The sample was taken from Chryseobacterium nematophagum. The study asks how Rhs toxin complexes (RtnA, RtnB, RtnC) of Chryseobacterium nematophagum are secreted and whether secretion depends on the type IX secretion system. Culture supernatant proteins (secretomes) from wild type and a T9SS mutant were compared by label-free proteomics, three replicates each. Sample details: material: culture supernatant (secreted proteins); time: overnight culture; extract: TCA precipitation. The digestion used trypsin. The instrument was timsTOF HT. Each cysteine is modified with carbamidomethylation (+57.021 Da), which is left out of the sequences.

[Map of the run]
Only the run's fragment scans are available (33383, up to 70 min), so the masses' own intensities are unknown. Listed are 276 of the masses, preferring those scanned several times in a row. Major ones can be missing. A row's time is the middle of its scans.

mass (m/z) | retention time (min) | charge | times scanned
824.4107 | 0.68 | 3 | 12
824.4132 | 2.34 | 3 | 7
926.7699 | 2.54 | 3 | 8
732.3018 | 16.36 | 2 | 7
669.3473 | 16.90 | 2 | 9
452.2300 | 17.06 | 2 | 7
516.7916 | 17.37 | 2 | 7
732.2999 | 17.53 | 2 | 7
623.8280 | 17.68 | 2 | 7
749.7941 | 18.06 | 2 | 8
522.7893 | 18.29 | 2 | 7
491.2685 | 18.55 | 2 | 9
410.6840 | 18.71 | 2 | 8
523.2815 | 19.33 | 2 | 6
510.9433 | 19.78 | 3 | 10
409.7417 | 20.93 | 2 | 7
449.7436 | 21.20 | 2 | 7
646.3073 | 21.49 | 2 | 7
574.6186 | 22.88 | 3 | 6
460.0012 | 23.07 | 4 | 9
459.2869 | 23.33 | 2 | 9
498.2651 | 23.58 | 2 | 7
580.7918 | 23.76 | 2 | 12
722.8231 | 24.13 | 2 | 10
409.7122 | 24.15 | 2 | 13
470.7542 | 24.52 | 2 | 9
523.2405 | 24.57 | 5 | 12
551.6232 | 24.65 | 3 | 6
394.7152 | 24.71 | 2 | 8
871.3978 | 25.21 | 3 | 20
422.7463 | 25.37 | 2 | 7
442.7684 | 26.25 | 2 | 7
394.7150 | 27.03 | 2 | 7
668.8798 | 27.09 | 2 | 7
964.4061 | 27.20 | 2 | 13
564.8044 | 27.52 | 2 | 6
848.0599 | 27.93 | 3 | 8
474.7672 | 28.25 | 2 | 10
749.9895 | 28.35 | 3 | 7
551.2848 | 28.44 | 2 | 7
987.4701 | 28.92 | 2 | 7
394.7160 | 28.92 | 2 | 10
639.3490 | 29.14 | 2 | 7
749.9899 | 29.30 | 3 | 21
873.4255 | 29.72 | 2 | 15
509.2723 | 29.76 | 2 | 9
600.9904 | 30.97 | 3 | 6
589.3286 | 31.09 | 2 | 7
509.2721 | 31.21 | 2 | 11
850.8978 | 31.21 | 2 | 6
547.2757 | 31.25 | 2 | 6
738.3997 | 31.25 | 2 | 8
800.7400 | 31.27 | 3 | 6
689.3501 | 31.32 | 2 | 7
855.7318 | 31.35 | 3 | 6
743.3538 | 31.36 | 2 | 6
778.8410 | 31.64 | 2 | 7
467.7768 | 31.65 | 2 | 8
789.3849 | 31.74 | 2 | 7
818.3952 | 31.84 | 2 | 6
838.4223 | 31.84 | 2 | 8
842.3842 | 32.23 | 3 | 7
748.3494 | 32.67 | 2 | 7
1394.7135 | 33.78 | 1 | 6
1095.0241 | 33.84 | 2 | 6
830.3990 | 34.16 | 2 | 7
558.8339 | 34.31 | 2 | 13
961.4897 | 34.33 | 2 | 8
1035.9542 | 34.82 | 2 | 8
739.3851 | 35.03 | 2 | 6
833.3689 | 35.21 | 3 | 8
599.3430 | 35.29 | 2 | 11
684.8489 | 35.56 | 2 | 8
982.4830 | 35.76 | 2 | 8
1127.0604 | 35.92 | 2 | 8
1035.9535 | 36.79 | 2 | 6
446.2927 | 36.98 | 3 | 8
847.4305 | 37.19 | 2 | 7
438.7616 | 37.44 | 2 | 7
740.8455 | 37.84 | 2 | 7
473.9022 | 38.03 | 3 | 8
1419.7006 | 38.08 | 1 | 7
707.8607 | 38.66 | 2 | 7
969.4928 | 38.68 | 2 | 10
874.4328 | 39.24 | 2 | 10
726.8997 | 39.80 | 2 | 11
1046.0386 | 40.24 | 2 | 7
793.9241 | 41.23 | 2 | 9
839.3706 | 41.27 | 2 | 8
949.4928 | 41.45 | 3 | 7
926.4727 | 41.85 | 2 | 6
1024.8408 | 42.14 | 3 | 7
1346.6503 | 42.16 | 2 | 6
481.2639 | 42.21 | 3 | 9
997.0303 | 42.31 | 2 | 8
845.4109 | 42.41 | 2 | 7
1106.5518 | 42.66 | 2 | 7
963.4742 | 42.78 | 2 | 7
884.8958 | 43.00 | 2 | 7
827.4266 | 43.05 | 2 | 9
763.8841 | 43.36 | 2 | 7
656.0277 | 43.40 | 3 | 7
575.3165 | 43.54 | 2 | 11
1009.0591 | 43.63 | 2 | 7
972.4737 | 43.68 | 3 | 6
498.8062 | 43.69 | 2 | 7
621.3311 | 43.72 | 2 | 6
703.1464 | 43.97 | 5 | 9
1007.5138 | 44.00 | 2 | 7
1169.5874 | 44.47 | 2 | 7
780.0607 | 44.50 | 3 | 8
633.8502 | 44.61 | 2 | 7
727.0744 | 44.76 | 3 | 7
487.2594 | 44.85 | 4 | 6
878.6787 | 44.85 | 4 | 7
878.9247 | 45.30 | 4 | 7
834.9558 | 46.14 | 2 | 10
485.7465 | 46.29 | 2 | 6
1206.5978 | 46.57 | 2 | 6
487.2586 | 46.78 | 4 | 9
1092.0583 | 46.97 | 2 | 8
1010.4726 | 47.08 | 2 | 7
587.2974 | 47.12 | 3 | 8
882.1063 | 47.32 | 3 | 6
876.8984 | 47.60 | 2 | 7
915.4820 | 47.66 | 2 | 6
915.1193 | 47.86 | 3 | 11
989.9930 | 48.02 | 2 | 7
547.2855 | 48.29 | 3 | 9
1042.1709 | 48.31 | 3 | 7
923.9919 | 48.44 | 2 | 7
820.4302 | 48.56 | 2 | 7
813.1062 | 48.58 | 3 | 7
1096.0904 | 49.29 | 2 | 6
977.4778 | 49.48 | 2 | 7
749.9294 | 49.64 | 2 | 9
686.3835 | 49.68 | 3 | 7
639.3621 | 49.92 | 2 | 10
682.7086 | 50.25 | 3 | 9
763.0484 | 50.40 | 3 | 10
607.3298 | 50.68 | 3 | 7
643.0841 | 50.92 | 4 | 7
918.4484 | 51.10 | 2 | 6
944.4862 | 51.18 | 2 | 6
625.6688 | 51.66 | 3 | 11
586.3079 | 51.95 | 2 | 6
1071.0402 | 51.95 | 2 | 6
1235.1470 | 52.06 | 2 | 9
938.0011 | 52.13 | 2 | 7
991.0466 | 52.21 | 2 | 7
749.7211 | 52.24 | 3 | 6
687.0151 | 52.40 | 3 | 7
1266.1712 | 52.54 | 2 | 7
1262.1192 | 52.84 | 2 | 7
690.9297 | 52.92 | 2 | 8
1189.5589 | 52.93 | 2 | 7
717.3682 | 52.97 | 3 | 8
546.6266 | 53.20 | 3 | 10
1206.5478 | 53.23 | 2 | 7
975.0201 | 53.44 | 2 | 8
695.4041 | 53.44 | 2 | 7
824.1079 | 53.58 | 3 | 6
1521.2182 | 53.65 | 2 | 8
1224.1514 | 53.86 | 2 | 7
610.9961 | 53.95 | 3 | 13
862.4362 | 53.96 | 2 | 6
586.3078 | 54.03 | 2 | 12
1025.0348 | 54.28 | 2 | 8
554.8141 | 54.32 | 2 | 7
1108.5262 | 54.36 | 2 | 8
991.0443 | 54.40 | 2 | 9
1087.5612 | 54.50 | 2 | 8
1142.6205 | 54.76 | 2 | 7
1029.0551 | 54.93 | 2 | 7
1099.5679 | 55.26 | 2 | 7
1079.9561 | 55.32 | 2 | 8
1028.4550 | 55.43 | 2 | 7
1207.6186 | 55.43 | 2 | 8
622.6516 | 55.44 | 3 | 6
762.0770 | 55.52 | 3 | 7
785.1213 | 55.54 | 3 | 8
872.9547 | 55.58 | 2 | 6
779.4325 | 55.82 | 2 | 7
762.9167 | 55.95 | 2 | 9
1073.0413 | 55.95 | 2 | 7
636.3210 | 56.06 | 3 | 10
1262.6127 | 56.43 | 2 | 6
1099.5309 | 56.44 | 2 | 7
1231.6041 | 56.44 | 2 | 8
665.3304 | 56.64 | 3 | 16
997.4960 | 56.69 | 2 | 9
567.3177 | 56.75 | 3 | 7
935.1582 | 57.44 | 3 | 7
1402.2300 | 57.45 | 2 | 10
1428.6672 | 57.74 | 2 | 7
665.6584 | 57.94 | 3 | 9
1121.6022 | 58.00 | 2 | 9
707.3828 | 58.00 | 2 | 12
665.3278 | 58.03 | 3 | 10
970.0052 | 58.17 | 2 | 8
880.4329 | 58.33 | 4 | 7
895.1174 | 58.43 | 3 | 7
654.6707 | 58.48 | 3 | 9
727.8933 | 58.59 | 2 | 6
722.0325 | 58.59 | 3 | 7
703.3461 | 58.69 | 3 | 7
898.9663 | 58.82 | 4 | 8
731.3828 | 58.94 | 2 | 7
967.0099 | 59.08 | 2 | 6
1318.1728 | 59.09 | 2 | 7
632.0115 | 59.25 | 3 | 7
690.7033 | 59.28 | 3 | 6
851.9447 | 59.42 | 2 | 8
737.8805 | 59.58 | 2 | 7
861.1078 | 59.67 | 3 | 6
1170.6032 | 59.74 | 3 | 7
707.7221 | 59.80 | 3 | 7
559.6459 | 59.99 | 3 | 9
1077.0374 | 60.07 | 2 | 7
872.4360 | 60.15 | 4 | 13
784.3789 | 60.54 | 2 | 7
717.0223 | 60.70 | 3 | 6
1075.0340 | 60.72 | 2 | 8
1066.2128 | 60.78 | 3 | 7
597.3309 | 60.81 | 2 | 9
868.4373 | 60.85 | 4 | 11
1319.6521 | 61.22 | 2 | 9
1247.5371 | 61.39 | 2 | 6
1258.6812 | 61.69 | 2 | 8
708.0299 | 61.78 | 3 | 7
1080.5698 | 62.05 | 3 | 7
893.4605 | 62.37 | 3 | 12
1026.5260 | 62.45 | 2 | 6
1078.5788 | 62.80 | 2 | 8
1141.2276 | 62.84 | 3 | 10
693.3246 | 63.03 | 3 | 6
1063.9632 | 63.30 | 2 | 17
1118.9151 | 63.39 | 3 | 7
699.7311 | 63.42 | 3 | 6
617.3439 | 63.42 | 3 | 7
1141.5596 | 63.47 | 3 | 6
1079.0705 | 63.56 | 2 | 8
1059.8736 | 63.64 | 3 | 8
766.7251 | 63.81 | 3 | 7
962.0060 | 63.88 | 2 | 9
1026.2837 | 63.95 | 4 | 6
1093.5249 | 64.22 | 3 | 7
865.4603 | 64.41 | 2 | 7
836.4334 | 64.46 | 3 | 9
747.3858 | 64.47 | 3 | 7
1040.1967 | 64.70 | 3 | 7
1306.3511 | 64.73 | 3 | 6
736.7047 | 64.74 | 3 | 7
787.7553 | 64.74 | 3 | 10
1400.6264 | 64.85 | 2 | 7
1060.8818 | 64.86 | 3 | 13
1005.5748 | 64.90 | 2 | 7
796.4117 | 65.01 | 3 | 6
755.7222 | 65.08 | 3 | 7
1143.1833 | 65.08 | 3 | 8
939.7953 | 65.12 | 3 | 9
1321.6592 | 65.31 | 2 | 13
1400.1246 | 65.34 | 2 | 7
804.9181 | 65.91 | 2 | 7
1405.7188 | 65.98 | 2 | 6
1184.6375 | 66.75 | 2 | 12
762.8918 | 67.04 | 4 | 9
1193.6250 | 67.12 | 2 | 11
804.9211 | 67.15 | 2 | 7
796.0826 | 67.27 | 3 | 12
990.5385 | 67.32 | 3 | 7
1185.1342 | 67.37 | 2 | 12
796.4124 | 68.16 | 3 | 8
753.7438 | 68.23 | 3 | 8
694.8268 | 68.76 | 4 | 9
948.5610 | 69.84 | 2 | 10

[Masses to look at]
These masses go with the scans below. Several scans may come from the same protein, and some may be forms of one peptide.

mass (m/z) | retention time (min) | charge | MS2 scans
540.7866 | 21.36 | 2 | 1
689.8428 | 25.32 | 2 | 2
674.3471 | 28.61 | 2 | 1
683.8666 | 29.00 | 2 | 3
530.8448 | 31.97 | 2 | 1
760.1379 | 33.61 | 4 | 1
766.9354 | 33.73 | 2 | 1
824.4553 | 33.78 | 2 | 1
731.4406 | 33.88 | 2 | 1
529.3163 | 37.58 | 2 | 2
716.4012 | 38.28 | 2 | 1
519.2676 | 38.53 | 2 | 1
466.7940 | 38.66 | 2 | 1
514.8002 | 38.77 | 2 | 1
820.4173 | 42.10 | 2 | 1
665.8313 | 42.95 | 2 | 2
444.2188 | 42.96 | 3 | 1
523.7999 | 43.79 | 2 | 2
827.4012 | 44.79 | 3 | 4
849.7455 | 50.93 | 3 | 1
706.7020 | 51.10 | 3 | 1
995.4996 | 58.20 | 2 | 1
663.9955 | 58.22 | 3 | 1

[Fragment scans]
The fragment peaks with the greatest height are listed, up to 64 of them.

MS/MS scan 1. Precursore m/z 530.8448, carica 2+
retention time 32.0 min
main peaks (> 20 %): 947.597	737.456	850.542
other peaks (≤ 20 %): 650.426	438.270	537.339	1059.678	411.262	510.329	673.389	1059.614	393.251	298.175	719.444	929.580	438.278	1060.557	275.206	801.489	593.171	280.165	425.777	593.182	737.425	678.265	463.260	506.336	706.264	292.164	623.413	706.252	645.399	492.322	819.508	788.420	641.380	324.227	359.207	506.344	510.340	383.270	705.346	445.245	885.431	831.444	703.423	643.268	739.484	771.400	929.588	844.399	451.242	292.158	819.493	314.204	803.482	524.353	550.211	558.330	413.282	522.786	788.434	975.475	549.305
Proposed sequence: IPISIVYKK
Conf.: 0.99
Not ruled out: none
From: Proline-specific endopeptidase (D1632_13865, A0A3M7LB47)
Peak labels: 275.21 is y2; 280.17 is PIS-H2O internal; 292.16 is YK internal; 298.18 is PIS internal; 324.23 is b3; 393.25 is b4-H2O; 411.26 is b4; 425.78 is y7^2; 438.27 is y3; 463.26 is SIVY internal; 506.34 is b5-H2O; 510.33 is PISIV internal; 524.35 is b5; 537.34 is y4; 623.41 is b6; 650.43 is y5; 673.39 is PISIVY internal; 719.44 is y6-H2O; 737.46 is y6; 850.54 is y7; 929.58 is y8-H2O; 947.60 is y8

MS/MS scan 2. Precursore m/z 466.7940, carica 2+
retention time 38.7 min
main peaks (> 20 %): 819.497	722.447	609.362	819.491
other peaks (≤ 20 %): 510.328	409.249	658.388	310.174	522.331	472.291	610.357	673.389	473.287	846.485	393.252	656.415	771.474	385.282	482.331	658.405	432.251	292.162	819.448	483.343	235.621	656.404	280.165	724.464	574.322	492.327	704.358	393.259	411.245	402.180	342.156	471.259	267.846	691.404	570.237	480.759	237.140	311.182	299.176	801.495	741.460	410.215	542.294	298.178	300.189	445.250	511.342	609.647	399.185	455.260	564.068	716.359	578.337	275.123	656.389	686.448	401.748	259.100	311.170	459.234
Against scan 1, the neutral mass is about 128.10 Da lighter. Moved by the same mass: scan 1's y3 to 310.17 (y2 here), y4 to 409.25 (y3 here), y5 to 522.33 (y4 here), y6 to 609.36 (y5 here), y7 to 722.45 (y6 here).
Proposed sequence: IPISIVYK
Conf.: 0.99
Not ruled out: none
From: Proline-specific endopeptidase (D1632_13865, A0A3M7LB47)
Peak labels: 280.17 is PIS-H2O internal; 298.18 is PIS internal; 310.17 is y2; 393.25 is b4-H2O; 409.25 is y3; 510.33 is PISIV internal; 522.33 is y4; 609.36 is y5; 673.39 is PISIVY internal; 722.45 is y6; 801.50 is y7-H2O; 819.50 is y7

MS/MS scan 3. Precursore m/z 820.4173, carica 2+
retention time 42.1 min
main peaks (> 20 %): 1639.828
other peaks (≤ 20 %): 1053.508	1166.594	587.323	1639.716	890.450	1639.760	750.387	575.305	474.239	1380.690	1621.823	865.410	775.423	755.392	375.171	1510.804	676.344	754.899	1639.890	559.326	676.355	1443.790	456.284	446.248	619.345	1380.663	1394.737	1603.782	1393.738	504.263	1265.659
Proposed sequence: MKDVLYDVTALEDK
Conf.: 0.99
Not ruled out: none
From: Proline-specific endopeptidase (D1632_13865, A0A3M7LB47)
Peak labels: 375.17 is b3; 456.28 is KDVL internal; 474.24 is b4; 504.26 is y4; 559.33 is a5; 575.31 is y5; 587.32 is b5; 676.36 is y6; 750.39 is b6; 754.90 is y13^2; 775.42 is y7; 865.41 is b7; 890.45 is y8; 1053.51 is y9; 1166.59 is y10; 1265.66 is y11; 1380.69 is y12; 1639.83 is parent

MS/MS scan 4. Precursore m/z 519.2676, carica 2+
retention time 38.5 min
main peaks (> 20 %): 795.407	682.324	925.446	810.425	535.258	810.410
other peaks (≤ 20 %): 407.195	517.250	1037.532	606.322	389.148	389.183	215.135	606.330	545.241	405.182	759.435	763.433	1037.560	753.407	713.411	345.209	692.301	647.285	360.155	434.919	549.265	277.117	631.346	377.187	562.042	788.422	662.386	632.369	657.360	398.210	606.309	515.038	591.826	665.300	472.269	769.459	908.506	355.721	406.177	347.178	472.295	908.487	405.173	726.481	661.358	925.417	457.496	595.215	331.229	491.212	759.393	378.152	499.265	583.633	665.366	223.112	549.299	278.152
Proposed sequence: EILFQEMK
Conf.: 0.90
Not ruled out: none
From: Proline-specific endopeptidase (D1632_13865, A0A3M7LB47)
Peak labels: 215.14 is a2; 278.15 is y2; 389.15 is QEM internal; 389.18 is y3-H2O; 398.21 is y6^2; 407.20 is y3; 517.25 is y4-H2O; 535.26 is y4; 631.35 is b5; 665.30 is y5-NH3; 682.32 is y5; 795.41 is y6; 908.49 is y7; 1037.53 is parent

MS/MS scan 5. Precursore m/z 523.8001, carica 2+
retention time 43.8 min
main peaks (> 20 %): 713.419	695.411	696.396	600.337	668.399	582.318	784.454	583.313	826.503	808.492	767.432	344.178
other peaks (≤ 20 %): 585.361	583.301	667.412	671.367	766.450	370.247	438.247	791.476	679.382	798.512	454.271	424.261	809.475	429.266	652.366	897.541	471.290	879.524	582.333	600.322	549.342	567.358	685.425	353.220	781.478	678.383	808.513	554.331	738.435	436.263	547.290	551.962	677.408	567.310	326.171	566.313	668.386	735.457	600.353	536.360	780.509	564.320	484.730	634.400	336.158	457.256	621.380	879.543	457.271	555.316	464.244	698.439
Proposed sequence: QKLTEILAM
Conf.: 0.99
Not ruled out: none
From: Thiol:disulfide interchange protein (D1632_15060, A0A3M7L8E8)
Peak labels: 353.22 is b3-NH3; 370.25 is b3; 454.27 is b4-NH3; 471.29 is b4; 583.31 is b5-NH3; 600.34 is b5; 685.43 is a6; 695.41 is b6-H2O; 696.40 is b6-NH3; 713.42 is b6; 798.51 is a7; 808.49 is b7-H2O; 809.48 is b7-NH3; 826.50 is b7; 879.52 is b8-H2O; 897.54 is b8

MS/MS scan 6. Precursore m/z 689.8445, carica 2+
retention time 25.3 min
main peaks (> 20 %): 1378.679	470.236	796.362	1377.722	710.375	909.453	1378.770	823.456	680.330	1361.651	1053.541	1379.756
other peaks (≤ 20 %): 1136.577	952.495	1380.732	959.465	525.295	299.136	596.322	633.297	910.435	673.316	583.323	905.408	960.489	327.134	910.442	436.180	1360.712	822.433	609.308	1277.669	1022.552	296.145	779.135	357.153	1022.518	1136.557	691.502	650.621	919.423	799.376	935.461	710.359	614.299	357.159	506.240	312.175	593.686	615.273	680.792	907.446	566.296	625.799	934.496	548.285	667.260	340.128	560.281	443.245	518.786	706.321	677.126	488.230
Proposed sequence: NQNLIYYHEGK
Conf.: 0.99
Not ruled out: none
From: Thiol:disulfide interchange protein (D1632_15060, A0A3M7L8E8)
Peak labels: 340.13 is b3-NH3; 357.15 is b3; 470.24 is b4; 560.28 is y9-NH3^2; 566.30 is b5-NH3; 583.32 is b5; 633.30 is y5; 796.36 is y6; 909.45 is b7; 1022.52 is y8; 1136.58 is y9; 1378.68 is parent
Probably co-isolated: YYTELNANVHR, 2+, precursor 690.34. Ions: 327.13 is b2; 710.38 is y6; 823.46 is y7; 952.50 is y8; 1053.54 is y9

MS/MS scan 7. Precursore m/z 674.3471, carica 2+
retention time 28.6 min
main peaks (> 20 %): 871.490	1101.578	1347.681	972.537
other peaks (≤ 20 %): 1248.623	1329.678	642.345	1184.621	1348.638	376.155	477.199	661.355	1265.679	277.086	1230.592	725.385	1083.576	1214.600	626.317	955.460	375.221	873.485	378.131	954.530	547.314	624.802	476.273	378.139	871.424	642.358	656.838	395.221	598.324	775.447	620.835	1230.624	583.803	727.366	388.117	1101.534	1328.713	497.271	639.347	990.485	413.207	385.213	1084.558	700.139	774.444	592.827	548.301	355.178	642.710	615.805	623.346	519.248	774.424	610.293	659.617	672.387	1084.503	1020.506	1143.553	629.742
Proposed sequence: VM[Oxidation]ETPLNATEVK
Conf.: 0.99
Not ruled out: none
From: Proline-specific endopeptidase (D1632_13865, A0A3M7LB47)
Peak labels: 277.09 is M[Oxidation]E internal; 375.22 is y3; 376.16 is b3; 378.13 is M[Oxidation]ET internal; 413.21 is b4-CH4SO; 476.27 is y4; 477.20 is b4; 497.27 is PLNAT internal; 547.31 is y5; 615.81 is y11-H2O^2; 624.80 is y11^2; 626.32 is PLNATE internal; 642.35 is parent-CH4SO^2; 661.36 is y6; 774.44 is y7; 871.49 is y8; 954.53 is y9-H2O; 955.46 is b9-H2O; 972.54 is y9; 1083.58 is y10-H2O; 1084.50 is b10-H2O; 1084.56 is y10-NH3; 1101.58 is y10; 1184.62 is y11-CH4SO; 1230.59 is y11-H2O; 1248.62 is y11; 1347.68 is parent

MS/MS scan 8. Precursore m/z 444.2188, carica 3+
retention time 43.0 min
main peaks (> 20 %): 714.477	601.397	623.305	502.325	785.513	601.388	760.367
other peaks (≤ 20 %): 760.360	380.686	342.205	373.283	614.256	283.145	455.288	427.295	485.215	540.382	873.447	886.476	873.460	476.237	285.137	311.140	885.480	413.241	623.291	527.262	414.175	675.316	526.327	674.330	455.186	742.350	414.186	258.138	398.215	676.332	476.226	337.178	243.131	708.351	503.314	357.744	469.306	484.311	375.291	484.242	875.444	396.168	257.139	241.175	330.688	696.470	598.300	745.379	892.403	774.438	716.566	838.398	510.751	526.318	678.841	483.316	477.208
Proposed sequence: FYFIHFEAEK
Conf.: 0.99
Not ruled out: none
From: Thiol:disulfide interchange protein (D1632_15060, A0A3M7L8E8)
Peak labels: 283.15 is a2; 311.14 is b2; 380.69 is y6^2; 476.24 is y4; 623.31 is y5; 708.35 is b5; 742.35 is y6-H2O; 760.36 is y6; 873.45 is y7

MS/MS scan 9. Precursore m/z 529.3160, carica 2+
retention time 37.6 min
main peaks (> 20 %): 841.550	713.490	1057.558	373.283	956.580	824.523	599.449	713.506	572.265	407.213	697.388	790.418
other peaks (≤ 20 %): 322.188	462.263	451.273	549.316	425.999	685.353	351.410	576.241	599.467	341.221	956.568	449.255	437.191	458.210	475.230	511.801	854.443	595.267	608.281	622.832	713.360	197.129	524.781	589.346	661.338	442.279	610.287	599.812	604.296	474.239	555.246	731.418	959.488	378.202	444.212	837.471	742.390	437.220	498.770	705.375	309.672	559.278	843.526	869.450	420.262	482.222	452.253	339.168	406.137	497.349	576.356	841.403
Proposed sequence: TDQNIILLK
Conf.: 0.99
Not ruled out: none
From: Proline-specific endopeptidase (D1632_13865, A0A3M7LB47)
Peak labels: 341.22 is NII internal; 373.28 is y3; 555.25 is b5-NH3; 572.27 is b5; 599.45 is y5; 685.35 is b6; 713.49 is y6; 824.52 is y7-NH3; 841.55 is y7; 956.58 is y8

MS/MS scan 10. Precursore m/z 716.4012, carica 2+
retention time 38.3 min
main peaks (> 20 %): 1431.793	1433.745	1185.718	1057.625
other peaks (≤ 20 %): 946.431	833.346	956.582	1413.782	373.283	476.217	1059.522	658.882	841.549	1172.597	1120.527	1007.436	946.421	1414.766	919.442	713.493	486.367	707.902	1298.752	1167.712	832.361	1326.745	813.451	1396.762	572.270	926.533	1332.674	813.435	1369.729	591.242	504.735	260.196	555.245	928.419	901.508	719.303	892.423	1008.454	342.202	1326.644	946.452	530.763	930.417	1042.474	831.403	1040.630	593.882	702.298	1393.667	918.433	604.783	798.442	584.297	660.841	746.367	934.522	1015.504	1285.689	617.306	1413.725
Against scan 9, the neutral mass is about 374.17 Da heavier. Shared peaks include that scan's y3, y6, y7 and y8. Shifted by that mass: that scan's b5 to 946.43 (b8 here), b6 to 1059.52 (b9 here).
Proposed sequence: DMKTDQNIILLK
Conf.: 0.99
Not ruled out: none
From: Proline-specific endopeptidase (D1632_13865, A0A3M7LB47)
Peak labels: 260.20 is y2; 373.28 is y3; 476.22 is b4; 486.37 is y4; 591.24 is b5; 658.88 is y11^2; 713.49 is y6; 719.30 is b6; 833.35 is b7; 841.55 is y7; 918.43 is a8; 928.42 is b8-H2O; 946.43 is b8; 956.58 is y8; 1042.47 is b9-NH3; 1057.63 is y9; 1059.52 is b9; 1167.71 is y10-H2O; 1172.60 is b10; 1185.72 is y10; 1285.69 is b11; 1298.75 is y11-H2O; 1431.79 is parent

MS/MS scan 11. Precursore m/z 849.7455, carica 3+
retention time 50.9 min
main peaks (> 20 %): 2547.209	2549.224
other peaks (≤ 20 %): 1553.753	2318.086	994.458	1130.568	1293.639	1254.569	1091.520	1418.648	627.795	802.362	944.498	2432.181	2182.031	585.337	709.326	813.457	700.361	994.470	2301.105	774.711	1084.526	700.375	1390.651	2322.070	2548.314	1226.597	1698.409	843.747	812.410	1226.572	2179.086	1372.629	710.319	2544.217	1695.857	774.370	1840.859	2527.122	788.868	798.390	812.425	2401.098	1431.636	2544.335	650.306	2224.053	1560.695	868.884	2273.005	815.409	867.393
Proposed sequence: DIHGDKVNDPYYWMIDYFKK
Conf.: 0.99
Not ruled out: none
From: Proline-specific endopeptidase (D1632_13865, A0A3M7LB47)
Peak labels: 585.34 is y4; 627.80 is b11^2; 700.36 is y5; 709.33 is b12^2; 802.36 is b13^2; 813.46 is y6; 843.75 is parent-H2O^3; 944.50 is y7; 994.46 is b9; 1091.52 is b10; 1130.57 is y8; 1254.57 is b11; 1293.64 is y9; 1553.75 is y11; 2182.03 is y17; 2273.01 is b18; 2301.11 is y18-H2O; 2401.10 is b19; 2432.18 is y19; 2547.21 is parent

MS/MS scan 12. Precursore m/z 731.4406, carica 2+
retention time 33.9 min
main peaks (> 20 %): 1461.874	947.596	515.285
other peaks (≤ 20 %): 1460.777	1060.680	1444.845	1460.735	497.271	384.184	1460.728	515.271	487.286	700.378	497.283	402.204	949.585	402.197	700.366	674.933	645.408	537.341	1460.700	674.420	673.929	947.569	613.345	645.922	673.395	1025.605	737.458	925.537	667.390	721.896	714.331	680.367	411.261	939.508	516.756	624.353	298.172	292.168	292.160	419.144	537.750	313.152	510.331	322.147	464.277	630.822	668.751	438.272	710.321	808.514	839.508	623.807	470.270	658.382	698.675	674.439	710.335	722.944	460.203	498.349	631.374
Relative to scan 1, the neutral mass is about 401.19 Da heavier. The peaks in common include scan 1's y3, y4, y6 and y8. Moved by the same mass: scan 1's b5 to 925.54 (b9 here).
Proposed sequence: DGTKIPISIVYKK
Conf.: 0.99
Not ruled out: none
From: Proline-specific endopeptidase (D1632_13865, A0A3M7LB47)
Peak labels: 402.20 is b4; 411.26 is IPIS internal; 438.27 is y3; 487.29 is a5; 497.27 is b5-H2O; 510.33 is PISIV internal; 515.29 is b5; 537.34 is y4; 658.38 is b12^2; 673.40 is PISIVY internal; 673.93 is y12^2; 737.46 is y6; 925.54 is b9; 947.60 is y8; 1060.68 is y9; 1461.87 is parent

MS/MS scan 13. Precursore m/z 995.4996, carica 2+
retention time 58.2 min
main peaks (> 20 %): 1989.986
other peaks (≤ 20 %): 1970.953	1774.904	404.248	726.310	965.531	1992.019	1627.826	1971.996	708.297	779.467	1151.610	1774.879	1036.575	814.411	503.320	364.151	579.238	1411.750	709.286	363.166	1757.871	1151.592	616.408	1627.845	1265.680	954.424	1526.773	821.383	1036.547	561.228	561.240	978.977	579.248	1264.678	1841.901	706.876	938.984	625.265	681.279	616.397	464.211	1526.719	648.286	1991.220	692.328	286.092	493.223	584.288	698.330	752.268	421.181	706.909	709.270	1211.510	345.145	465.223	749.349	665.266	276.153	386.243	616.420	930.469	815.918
Proposed sequence: NTFTDFIDAGEYLVKEK
Conf.: 0.99
Not ruled out: none
From: Proline-specific endopeptidase (D1632_13865, A0A3M7LB47)
Peak labels: 276.15 is y2; 363.17 is b3; 364.15 is FTD internal; 386.24 is y3-H2O; 404.25 is y3; 464.21 is b4; 503.32 is y4; 561.23 is b5-H2O; 579.24 is b5; 616.41 is y5; 708.30 is b6-H2O; 709.29 is b6-NH3; 726.31 is b6; 779.47 is y6; 814.41 is y14^2; 821.38 is b7-H2O; 954.42 is b8; 965.53 is y8; 1036.58 is y9; 1151.59 is y10; 1211.51 is b11; 1264.68 is y11; 1265.68 is y11+i; 1411.75 is y12; 1526.77 is y13; 1627.83 is y14; 1757.87 is y15-NH3; 1774.88 is y15; 1989.99 is parent

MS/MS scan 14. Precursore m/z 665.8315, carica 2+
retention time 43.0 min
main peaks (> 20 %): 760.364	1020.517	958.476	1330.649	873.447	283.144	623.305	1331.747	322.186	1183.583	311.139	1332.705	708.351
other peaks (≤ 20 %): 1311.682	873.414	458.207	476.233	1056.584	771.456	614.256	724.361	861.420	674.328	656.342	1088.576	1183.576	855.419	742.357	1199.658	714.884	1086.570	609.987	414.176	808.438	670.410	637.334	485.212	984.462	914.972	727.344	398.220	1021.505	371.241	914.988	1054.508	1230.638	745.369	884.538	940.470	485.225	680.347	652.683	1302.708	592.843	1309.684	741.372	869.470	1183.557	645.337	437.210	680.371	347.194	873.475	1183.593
The same neutral mass as scan 8, at another charge and at about the same time. Recurring here: scan 8's b2, b5, y4, y5, y6 and y7.
Proposed sequence: FYFIHFEAEK
Conf.: 0.99
Not ruled out: none
From: Thiol:disulfide interchange protein (D1632_15060, A0A3M7L8E8)
Peak labels: 283.14 is a2; 311.14 is b2; 347.19 is y3; 398.22 is FIH internal; 414.18 is HFE internal; 458.21 is b3; 476.23 is y4; 485.21 is HFEA internal; 623.31 is y5; 708.35 is b5; 742.36 is y6-H2O; 760.36 is y6; 855.42 is b6; 873.45 is y7; 984.46 is b7; 1020.52 is y8; 1183.58 is y9; 1330.65 is parent

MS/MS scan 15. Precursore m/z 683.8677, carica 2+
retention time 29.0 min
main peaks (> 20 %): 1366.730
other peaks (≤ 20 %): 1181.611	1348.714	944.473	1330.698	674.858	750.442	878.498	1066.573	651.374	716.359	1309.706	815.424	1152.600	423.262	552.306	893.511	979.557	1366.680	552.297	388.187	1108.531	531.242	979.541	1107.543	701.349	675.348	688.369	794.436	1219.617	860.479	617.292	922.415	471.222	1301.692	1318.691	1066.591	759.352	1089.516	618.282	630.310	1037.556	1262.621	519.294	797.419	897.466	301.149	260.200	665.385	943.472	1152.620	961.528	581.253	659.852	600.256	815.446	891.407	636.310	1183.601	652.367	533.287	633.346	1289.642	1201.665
Proposed sequence: GKDSTQVVEYLK
Conf.: 0.99
Not ruled out: none
From: Proline-specific endopeptidase (D1632_13865, A0A3M7LB47)
Peak labels: 260.20 is y2; 301.15 is b3; 388.19 is b4; 423.26 is y3; 471.22 is b5-H2O; 552.31 is y4; 600.26 is b6-NH3; 617.29 is b6; 651.37 is y5; 674.86 is parent-H2O^2; 675.35 is parent-NH3^2; 688.37 is a7; 716.36 is b7; 750.44 is y6; 797.42 is b8-H2O; 815.42 is b8; 860.48 is y7-H2O; 878.50 is y7; 944.47 is b9; 961.53 is y8-H2O; 979.54 is y8; 1066.57 is y9; 1089.52 is b10-H2O; 1107.54 is b10; 1181.61 is y10; 1309.71 is y11; 1366.73 is parent

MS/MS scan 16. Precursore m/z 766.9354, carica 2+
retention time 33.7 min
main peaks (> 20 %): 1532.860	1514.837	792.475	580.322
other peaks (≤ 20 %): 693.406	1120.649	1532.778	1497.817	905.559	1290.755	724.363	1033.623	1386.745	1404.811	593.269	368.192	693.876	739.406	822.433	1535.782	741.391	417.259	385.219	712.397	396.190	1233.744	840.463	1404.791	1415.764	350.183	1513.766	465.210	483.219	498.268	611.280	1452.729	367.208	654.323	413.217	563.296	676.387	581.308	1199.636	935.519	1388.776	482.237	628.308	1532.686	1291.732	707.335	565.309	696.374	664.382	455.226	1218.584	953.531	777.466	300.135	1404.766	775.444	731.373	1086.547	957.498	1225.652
Proposed sequence: QNGLSQLVIYNRK
Conf.: 0.99
Not ruled out: none
From: Proline-specific endopeptidase (D1632_13865, A0A3M7LB47)
Peak labels: 300.14 is b3; 385.22 is a4; 396.19 is b4-NH3; 413.22 is b4; 417.26 is y3; 482.24 is b5-H2O; 483.22 is b5-NH3; 563.30 is y4-NH3; 580.32 is y4; 611.28 is b6-NH3; 628.31 is b6; 676.39 is y5-NH3; 693.41 is y5; 693.88 is b12^2; 724.36 is b7-NH3; 741.39 is b7; 775.44 is y6-NH3; 792.48 is y6; 822.43 is b8-H2O; 840.46 is b8; 905.56 is y7; 935.52 is b9-H2O; 953.53 is b9; 1033.62 is y8; 1120.65 is y9; 1233.74 is y10; 1290.76 is y11; 1386.75 is b12; 1404.79 is y12; 1532.86 is parent

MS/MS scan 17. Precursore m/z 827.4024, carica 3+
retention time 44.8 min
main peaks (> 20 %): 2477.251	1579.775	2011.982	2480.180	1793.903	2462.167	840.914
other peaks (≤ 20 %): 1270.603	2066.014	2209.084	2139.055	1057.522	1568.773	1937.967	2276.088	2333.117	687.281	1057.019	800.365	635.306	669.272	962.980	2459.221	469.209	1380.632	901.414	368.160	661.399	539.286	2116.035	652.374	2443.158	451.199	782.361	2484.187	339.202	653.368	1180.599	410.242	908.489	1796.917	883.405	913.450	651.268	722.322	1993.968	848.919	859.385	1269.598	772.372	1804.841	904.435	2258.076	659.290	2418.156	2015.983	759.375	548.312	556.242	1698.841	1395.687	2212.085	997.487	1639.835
Proposed sequence: FGYTSMITPSSQFEQDLSTGKR
Conf.: 0.99
Not ruled out: none
From: Proline-specific endopeptidase (D1632_13865, A0A3M7LB47)
Peak labels: 368.16 is b3; 451.20 is b4-H2O; 469.21 is b4; 548.31 is y5; 556.24 is b5; 659.29 is a6; 661.40 is y6; 669.27 is b6-H2O; 687.28 is b6; 772.37 is a7; 782.36 is b7-H2O; 800.37 is b7; 840.91 is y15^2; 883.41 is b8-H2O; 901.41 is b8; 962.98 is y17^2; 997.49 is y18-H2O^2; 1057.02 is y19^2; 1057.52 is y19^2+i; 1180.60 is y10; 1395.69 is y12; 1579.78 is y14; 1793.90 is y16; 1993.97 is y18-H2O; 2011.98 is y18; 2258.08 is y20-H2O; 2276.09 is y20; 2333.12 is y21; 2480.18 is parent

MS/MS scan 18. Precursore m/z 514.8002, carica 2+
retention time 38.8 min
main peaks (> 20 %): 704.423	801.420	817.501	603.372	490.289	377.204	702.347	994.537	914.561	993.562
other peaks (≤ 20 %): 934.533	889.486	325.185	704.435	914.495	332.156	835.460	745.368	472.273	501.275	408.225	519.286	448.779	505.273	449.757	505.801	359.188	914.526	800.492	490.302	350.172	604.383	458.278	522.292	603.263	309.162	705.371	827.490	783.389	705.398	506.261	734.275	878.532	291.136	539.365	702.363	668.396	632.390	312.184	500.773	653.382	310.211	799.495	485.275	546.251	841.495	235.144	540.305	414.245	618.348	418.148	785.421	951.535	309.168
Proposed sequence: NPITLLTEK
Conf.: 0.90
Not ruled out: none
From: Proline-specific endopeptidase (D1632_13865, A0A3M7LB47)
Peak labels: 325.19 is b3; 359.19 is y3-H2O; 377.20 is y3; 408.23 is b4-H2O; 448.78 is y8-H2O^2; 472.27 is y4-H2O; 490.29 is y4; 505.80 is parent-H2O^2; 522.29 is b5-NH3; 603.37 is y5; 704.42 is y6; 799.50 is y7-H2O; 800.49 is y7-NH3; 817.50 is y7; 914.56 is y8

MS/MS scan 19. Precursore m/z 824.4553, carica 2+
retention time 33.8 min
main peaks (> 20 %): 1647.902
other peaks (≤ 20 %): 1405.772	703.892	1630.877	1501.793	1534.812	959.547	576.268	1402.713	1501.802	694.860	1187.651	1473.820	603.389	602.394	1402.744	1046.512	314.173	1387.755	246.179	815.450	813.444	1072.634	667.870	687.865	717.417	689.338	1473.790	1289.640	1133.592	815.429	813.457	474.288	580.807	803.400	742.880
Proposed sequence: IEAFDLNKDKDLVK
Conf.: 0.99
Not ruled out: none
From: Thiol:disulfide interchange protein (D1632_15060, A0A3M7L8E8)
Peak labels: 246.18 is y2; 314.17 is b3; 474.29 is y4; 576.27 is b5; 602.39 is y5; 667.87 is y11^2; 689.34 is b6; 717.42 is y6; 742.88 is b13-NH3^2; 803.40 is b7; 815.45 is parent-H2O^2; 959.55 is y8; 1046.51 is b9; 1072.63 is y9; 1187.65 is y10; 1289.64 is b11; 1387.76 is y12-H2O; 1402.71 is b12; 1405.77 is y12; 1473.79 is a13; 1501.79 is b13; 1534.81 is y13; 1647.90 is parent

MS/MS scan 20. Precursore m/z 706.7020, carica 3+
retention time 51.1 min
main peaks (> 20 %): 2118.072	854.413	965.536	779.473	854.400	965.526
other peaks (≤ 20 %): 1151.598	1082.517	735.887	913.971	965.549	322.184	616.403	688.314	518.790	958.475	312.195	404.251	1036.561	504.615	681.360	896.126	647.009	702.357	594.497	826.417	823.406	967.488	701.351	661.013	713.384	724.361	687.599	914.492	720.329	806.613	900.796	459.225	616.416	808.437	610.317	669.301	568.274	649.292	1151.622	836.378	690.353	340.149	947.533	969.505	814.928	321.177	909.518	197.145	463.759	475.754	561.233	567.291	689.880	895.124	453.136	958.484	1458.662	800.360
Relative to scan 13, this peptide measures about 128.10 Da heavier. The peaks in common include that scan's y3, y5, y6, y8, y9 and y10. Moved by the same mass: scan 13's b6 to 854.40 (b7 here), b8 to 1082.52 (b9 here).
Proposed sequence: KNTFTDFIDAGEYLVKEK
Conf.: 0.90
Not ruled out: none
From: Proline-specific endopeptidase (D1632_13865, A0A3M7LB47)
Peak labels: 404.25 is y3; 518.79 is y9^2; 567.29 is y10-H2O^2; 568.27 is b10-H2O^2; 616.40 is y5; 779.47 is y6; 836.38 is b7-H2O; 854.40 is b7; 947.53 is y8-H2O; 965.53 is y8; 967.49 is b8; 1036.56 is y9; 1082.52 is b9; 1151.60 is y10; 2118.07 is parent

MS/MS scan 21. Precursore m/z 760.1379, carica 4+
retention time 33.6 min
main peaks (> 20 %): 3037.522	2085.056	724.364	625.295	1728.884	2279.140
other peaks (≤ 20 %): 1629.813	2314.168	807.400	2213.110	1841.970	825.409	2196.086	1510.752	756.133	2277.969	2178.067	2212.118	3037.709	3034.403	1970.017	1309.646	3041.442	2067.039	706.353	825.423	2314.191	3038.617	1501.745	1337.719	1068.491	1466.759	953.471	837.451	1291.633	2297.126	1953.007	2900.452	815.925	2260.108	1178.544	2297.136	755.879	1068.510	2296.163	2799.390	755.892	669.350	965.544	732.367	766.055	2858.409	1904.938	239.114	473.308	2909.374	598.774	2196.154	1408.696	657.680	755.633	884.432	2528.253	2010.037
Proposed sequence: HTLGTDVTQDQLVYEEKDKSNYIGVGK
Conf.: 0.99
Not ruled out: none
From: Proline-specific endopeptidase (D1632_13865, A0A3M7LB47)
Peak labels: 239.11 is b2; 473.31 is y5; 598.77 is b11^2; 625.30 is b6; 669.35 is y12^2; 706.35 is b7-H2O; 724.36 is b7; 755.63 is parent-H2O^4; 755.88 is parent-NH3^4; 756.13 is parent-NH3^4+i; 807.40 is b8-H2O; 825.41 is b8; 837.45 is y8; 953.47 is b9; 965.54 is y9; 1068.49 is b10; 1178.54 is b11-H2O; 1291.63 is b12-H2O; 1309.65 is b12; 1337.72 is y12; 1408.70 is b13; 1466.76 is y13; 1629.81 is y14; 1728.88 is y15; 1841.97 is y16; 1953.01 is y17-NH3; 1970.02 is y17; 2067.04 is y18-H2O; 2085.06 is y18; 2196.09 is y19-NH3; 2213.11 is y19; 2296.16 is y20-H2O; 2297.13 is y20-NH3; 2314.17 is y20; 2528.25 is y22; 2799.39 is y25; 2900.45 is y26; 3037.52 is parent

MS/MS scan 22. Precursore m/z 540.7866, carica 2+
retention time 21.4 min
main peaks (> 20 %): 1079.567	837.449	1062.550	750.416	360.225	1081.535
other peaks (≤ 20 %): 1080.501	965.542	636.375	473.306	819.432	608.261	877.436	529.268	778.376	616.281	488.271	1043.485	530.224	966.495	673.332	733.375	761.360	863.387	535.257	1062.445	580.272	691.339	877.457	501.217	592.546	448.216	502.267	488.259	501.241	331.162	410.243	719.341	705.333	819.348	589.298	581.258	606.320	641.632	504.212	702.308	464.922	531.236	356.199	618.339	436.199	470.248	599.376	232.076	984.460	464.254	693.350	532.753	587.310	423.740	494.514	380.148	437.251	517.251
Compared with scan 21, the neutral mass is about 1956.96 Da lighter. Recurring here: that scan's y5, y8 and y9.
Proposed sequence: DKSNYIGVGK
Conf.: 0.99
Not ruled out: none
From: Proline-specific endopeptidase (D1632_13865, A0A3M7LB47)
Peak labels: 331.16 is b3; 360.23 is y4; 473.31 is y5; 636.38 is y6; 750.42 is y7; 778.38 is b7; 819.43 is y8-H2O; 837.45 is y8; 877.44 is b8; 965.54 is y9

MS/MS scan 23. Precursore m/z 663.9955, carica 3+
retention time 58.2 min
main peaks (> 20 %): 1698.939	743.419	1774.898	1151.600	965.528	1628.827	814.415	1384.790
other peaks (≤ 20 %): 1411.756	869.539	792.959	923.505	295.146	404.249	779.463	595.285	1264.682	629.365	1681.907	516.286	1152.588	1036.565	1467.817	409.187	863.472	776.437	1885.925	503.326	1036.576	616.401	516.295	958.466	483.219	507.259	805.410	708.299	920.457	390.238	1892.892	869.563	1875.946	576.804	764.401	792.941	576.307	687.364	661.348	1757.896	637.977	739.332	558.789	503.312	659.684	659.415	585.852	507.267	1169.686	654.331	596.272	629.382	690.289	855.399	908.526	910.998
Same neutral mass as scan 13, at another charge and at about the same time. Recurring here: scan 13's y6, y8, y9, y10, y11, y12, y14^2 and y15.
Proposed sequence: NTFTDFIDAGEYLVKEK
Conf.: 0.99
Not ruled out: none
From: Proline-specific endopeptidase (D1632_13865, A0A3M7LB47)
Peak labels: 390.24 is y6^2; 404.25 is y3; 503.31 is y4; 576.31 is y10^2; 576.80 is y10^2+i; 616.40 is y5; 708.30 is b6-H2O; 779.46 is y6; 805.41 is y14-H2O^2; 814.42 is y14^2; 908.53 is y7; 965.53 is y8; 1036.57 is y9; 1151.60 is y10; 1264.68 is y11; 1411.76 is y12; 1757.90 is y15-NH3; 1774.90 is y15; 1875.95 is y16

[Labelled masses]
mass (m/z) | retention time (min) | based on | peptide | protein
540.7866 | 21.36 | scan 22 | DKSNYIGVGK | Proline-specific endopeptidase (A0A3M7LB47)
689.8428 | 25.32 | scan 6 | NQNLIYYHEGK | Thiol:disulfide interchange protein (A0A3M7L8E8)
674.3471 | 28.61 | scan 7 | VM[Oxidation]ETPLNATEVK | Proline-specific endopeptidase (A0A3M7LB47)
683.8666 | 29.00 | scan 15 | GKDSTQVVEYLK | Proline-specific endopeptidase (A0A3M7LB47)
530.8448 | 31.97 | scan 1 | IPISIVYKK | Proline-specific endopeptidase (A0A3M7LB47)
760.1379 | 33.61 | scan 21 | HTLGTDVTQDQLVYEEKDKSNYIGVGK | Proline-specific endopeptidase (A0A3M7LB47)
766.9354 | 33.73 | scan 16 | QNGLSQLVIYNRK | Proline-specific endopeptidase (A0A3M7LB47)
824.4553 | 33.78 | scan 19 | IEAFDLNKDKDLVK | Thiol:disulfide interchange protein (A0A3M7L8E8)
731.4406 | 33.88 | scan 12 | DGTKIPISIVYKK | Proline-specific endopeptidase (A0A3M7LB47)
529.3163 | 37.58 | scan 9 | TDQNIILLK | Proline-specific endopeptidase (A0A3M7LB47)
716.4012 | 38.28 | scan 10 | DMKTDQNIILLK | Proline-specific endopeptidase (A0A3M7LB47)
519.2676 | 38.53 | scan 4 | EILFQEMK | Proline-specific endopeptidase (A0A3M7LB47)
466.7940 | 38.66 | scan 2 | IPISIVYK | Proline-specific endopeptidase (A0A3M7LB47)
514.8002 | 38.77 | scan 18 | NPITLLTEK | Proline-specific endopeptidase (A0A3M7LB47)
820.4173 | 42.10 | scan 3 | MKDVLYDVTALEDK | Proline-specific endopeptidase (A0A3M7LB47)
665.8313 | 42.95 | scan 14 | FYFIHFEAEK | Thiol:disulfide interchange protein (A0A3M7L8E8)
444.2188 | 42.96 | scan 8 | FYFIHFEAEK | Thiol:disulfide interchange protein (A0A3M7L8E8)
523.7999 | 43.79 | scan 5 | QKLTEILAM | Thiol:disulfide interchange protein (A0A3M7L8E8)
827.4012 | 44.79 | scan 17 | FGYTSMITPSSQFEQDLSTGKR | Proline-specific endopeptidase (A0A3M7LB47)
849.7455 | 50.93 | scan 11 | DIHGDKVNDPYYWMIDYFKK | Proline-specific endopeptidase (A0A3M7LB47)
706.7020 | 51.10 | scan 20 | KNTFTDFIDAGEYLVKEK | Proline-specific endopeptidase (A0A3M7LB47)
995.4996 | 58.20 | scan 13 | NTFTDFIDAGEYLVKEK | Proline-specific endopeptidase (A0A3M7LB47)
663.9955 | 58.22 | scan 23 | NTFTDFIDAGEYLVKEK | Proline-specific endopeptidase (A0A3M7LB47)

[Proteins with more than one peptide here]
- Scans 1, 2, 3, 4, 7, 9, 10, 11, 12, 13, 15, 16, 17, 18, 20, 21, 22 and 23: 17 peptides of Proline-specific endopeptidase (D1632_13865, A0A3M7LB47). These scans cover residues 37-68, 86-93, 217-225, 229-255, 293-306, 320-331, 361-373, 404-425, 453-465, 530-547 and 662-673 of its 708 residues.
- Scans 5, 6, 8, 14 and 19: 4 peptides of Thiol:disulfide interchange protein (D1632_15060, A0A3M7L8E8). These scans cover residues 52-65, 71-80, 127-137 and 145-153 of its 153 residues.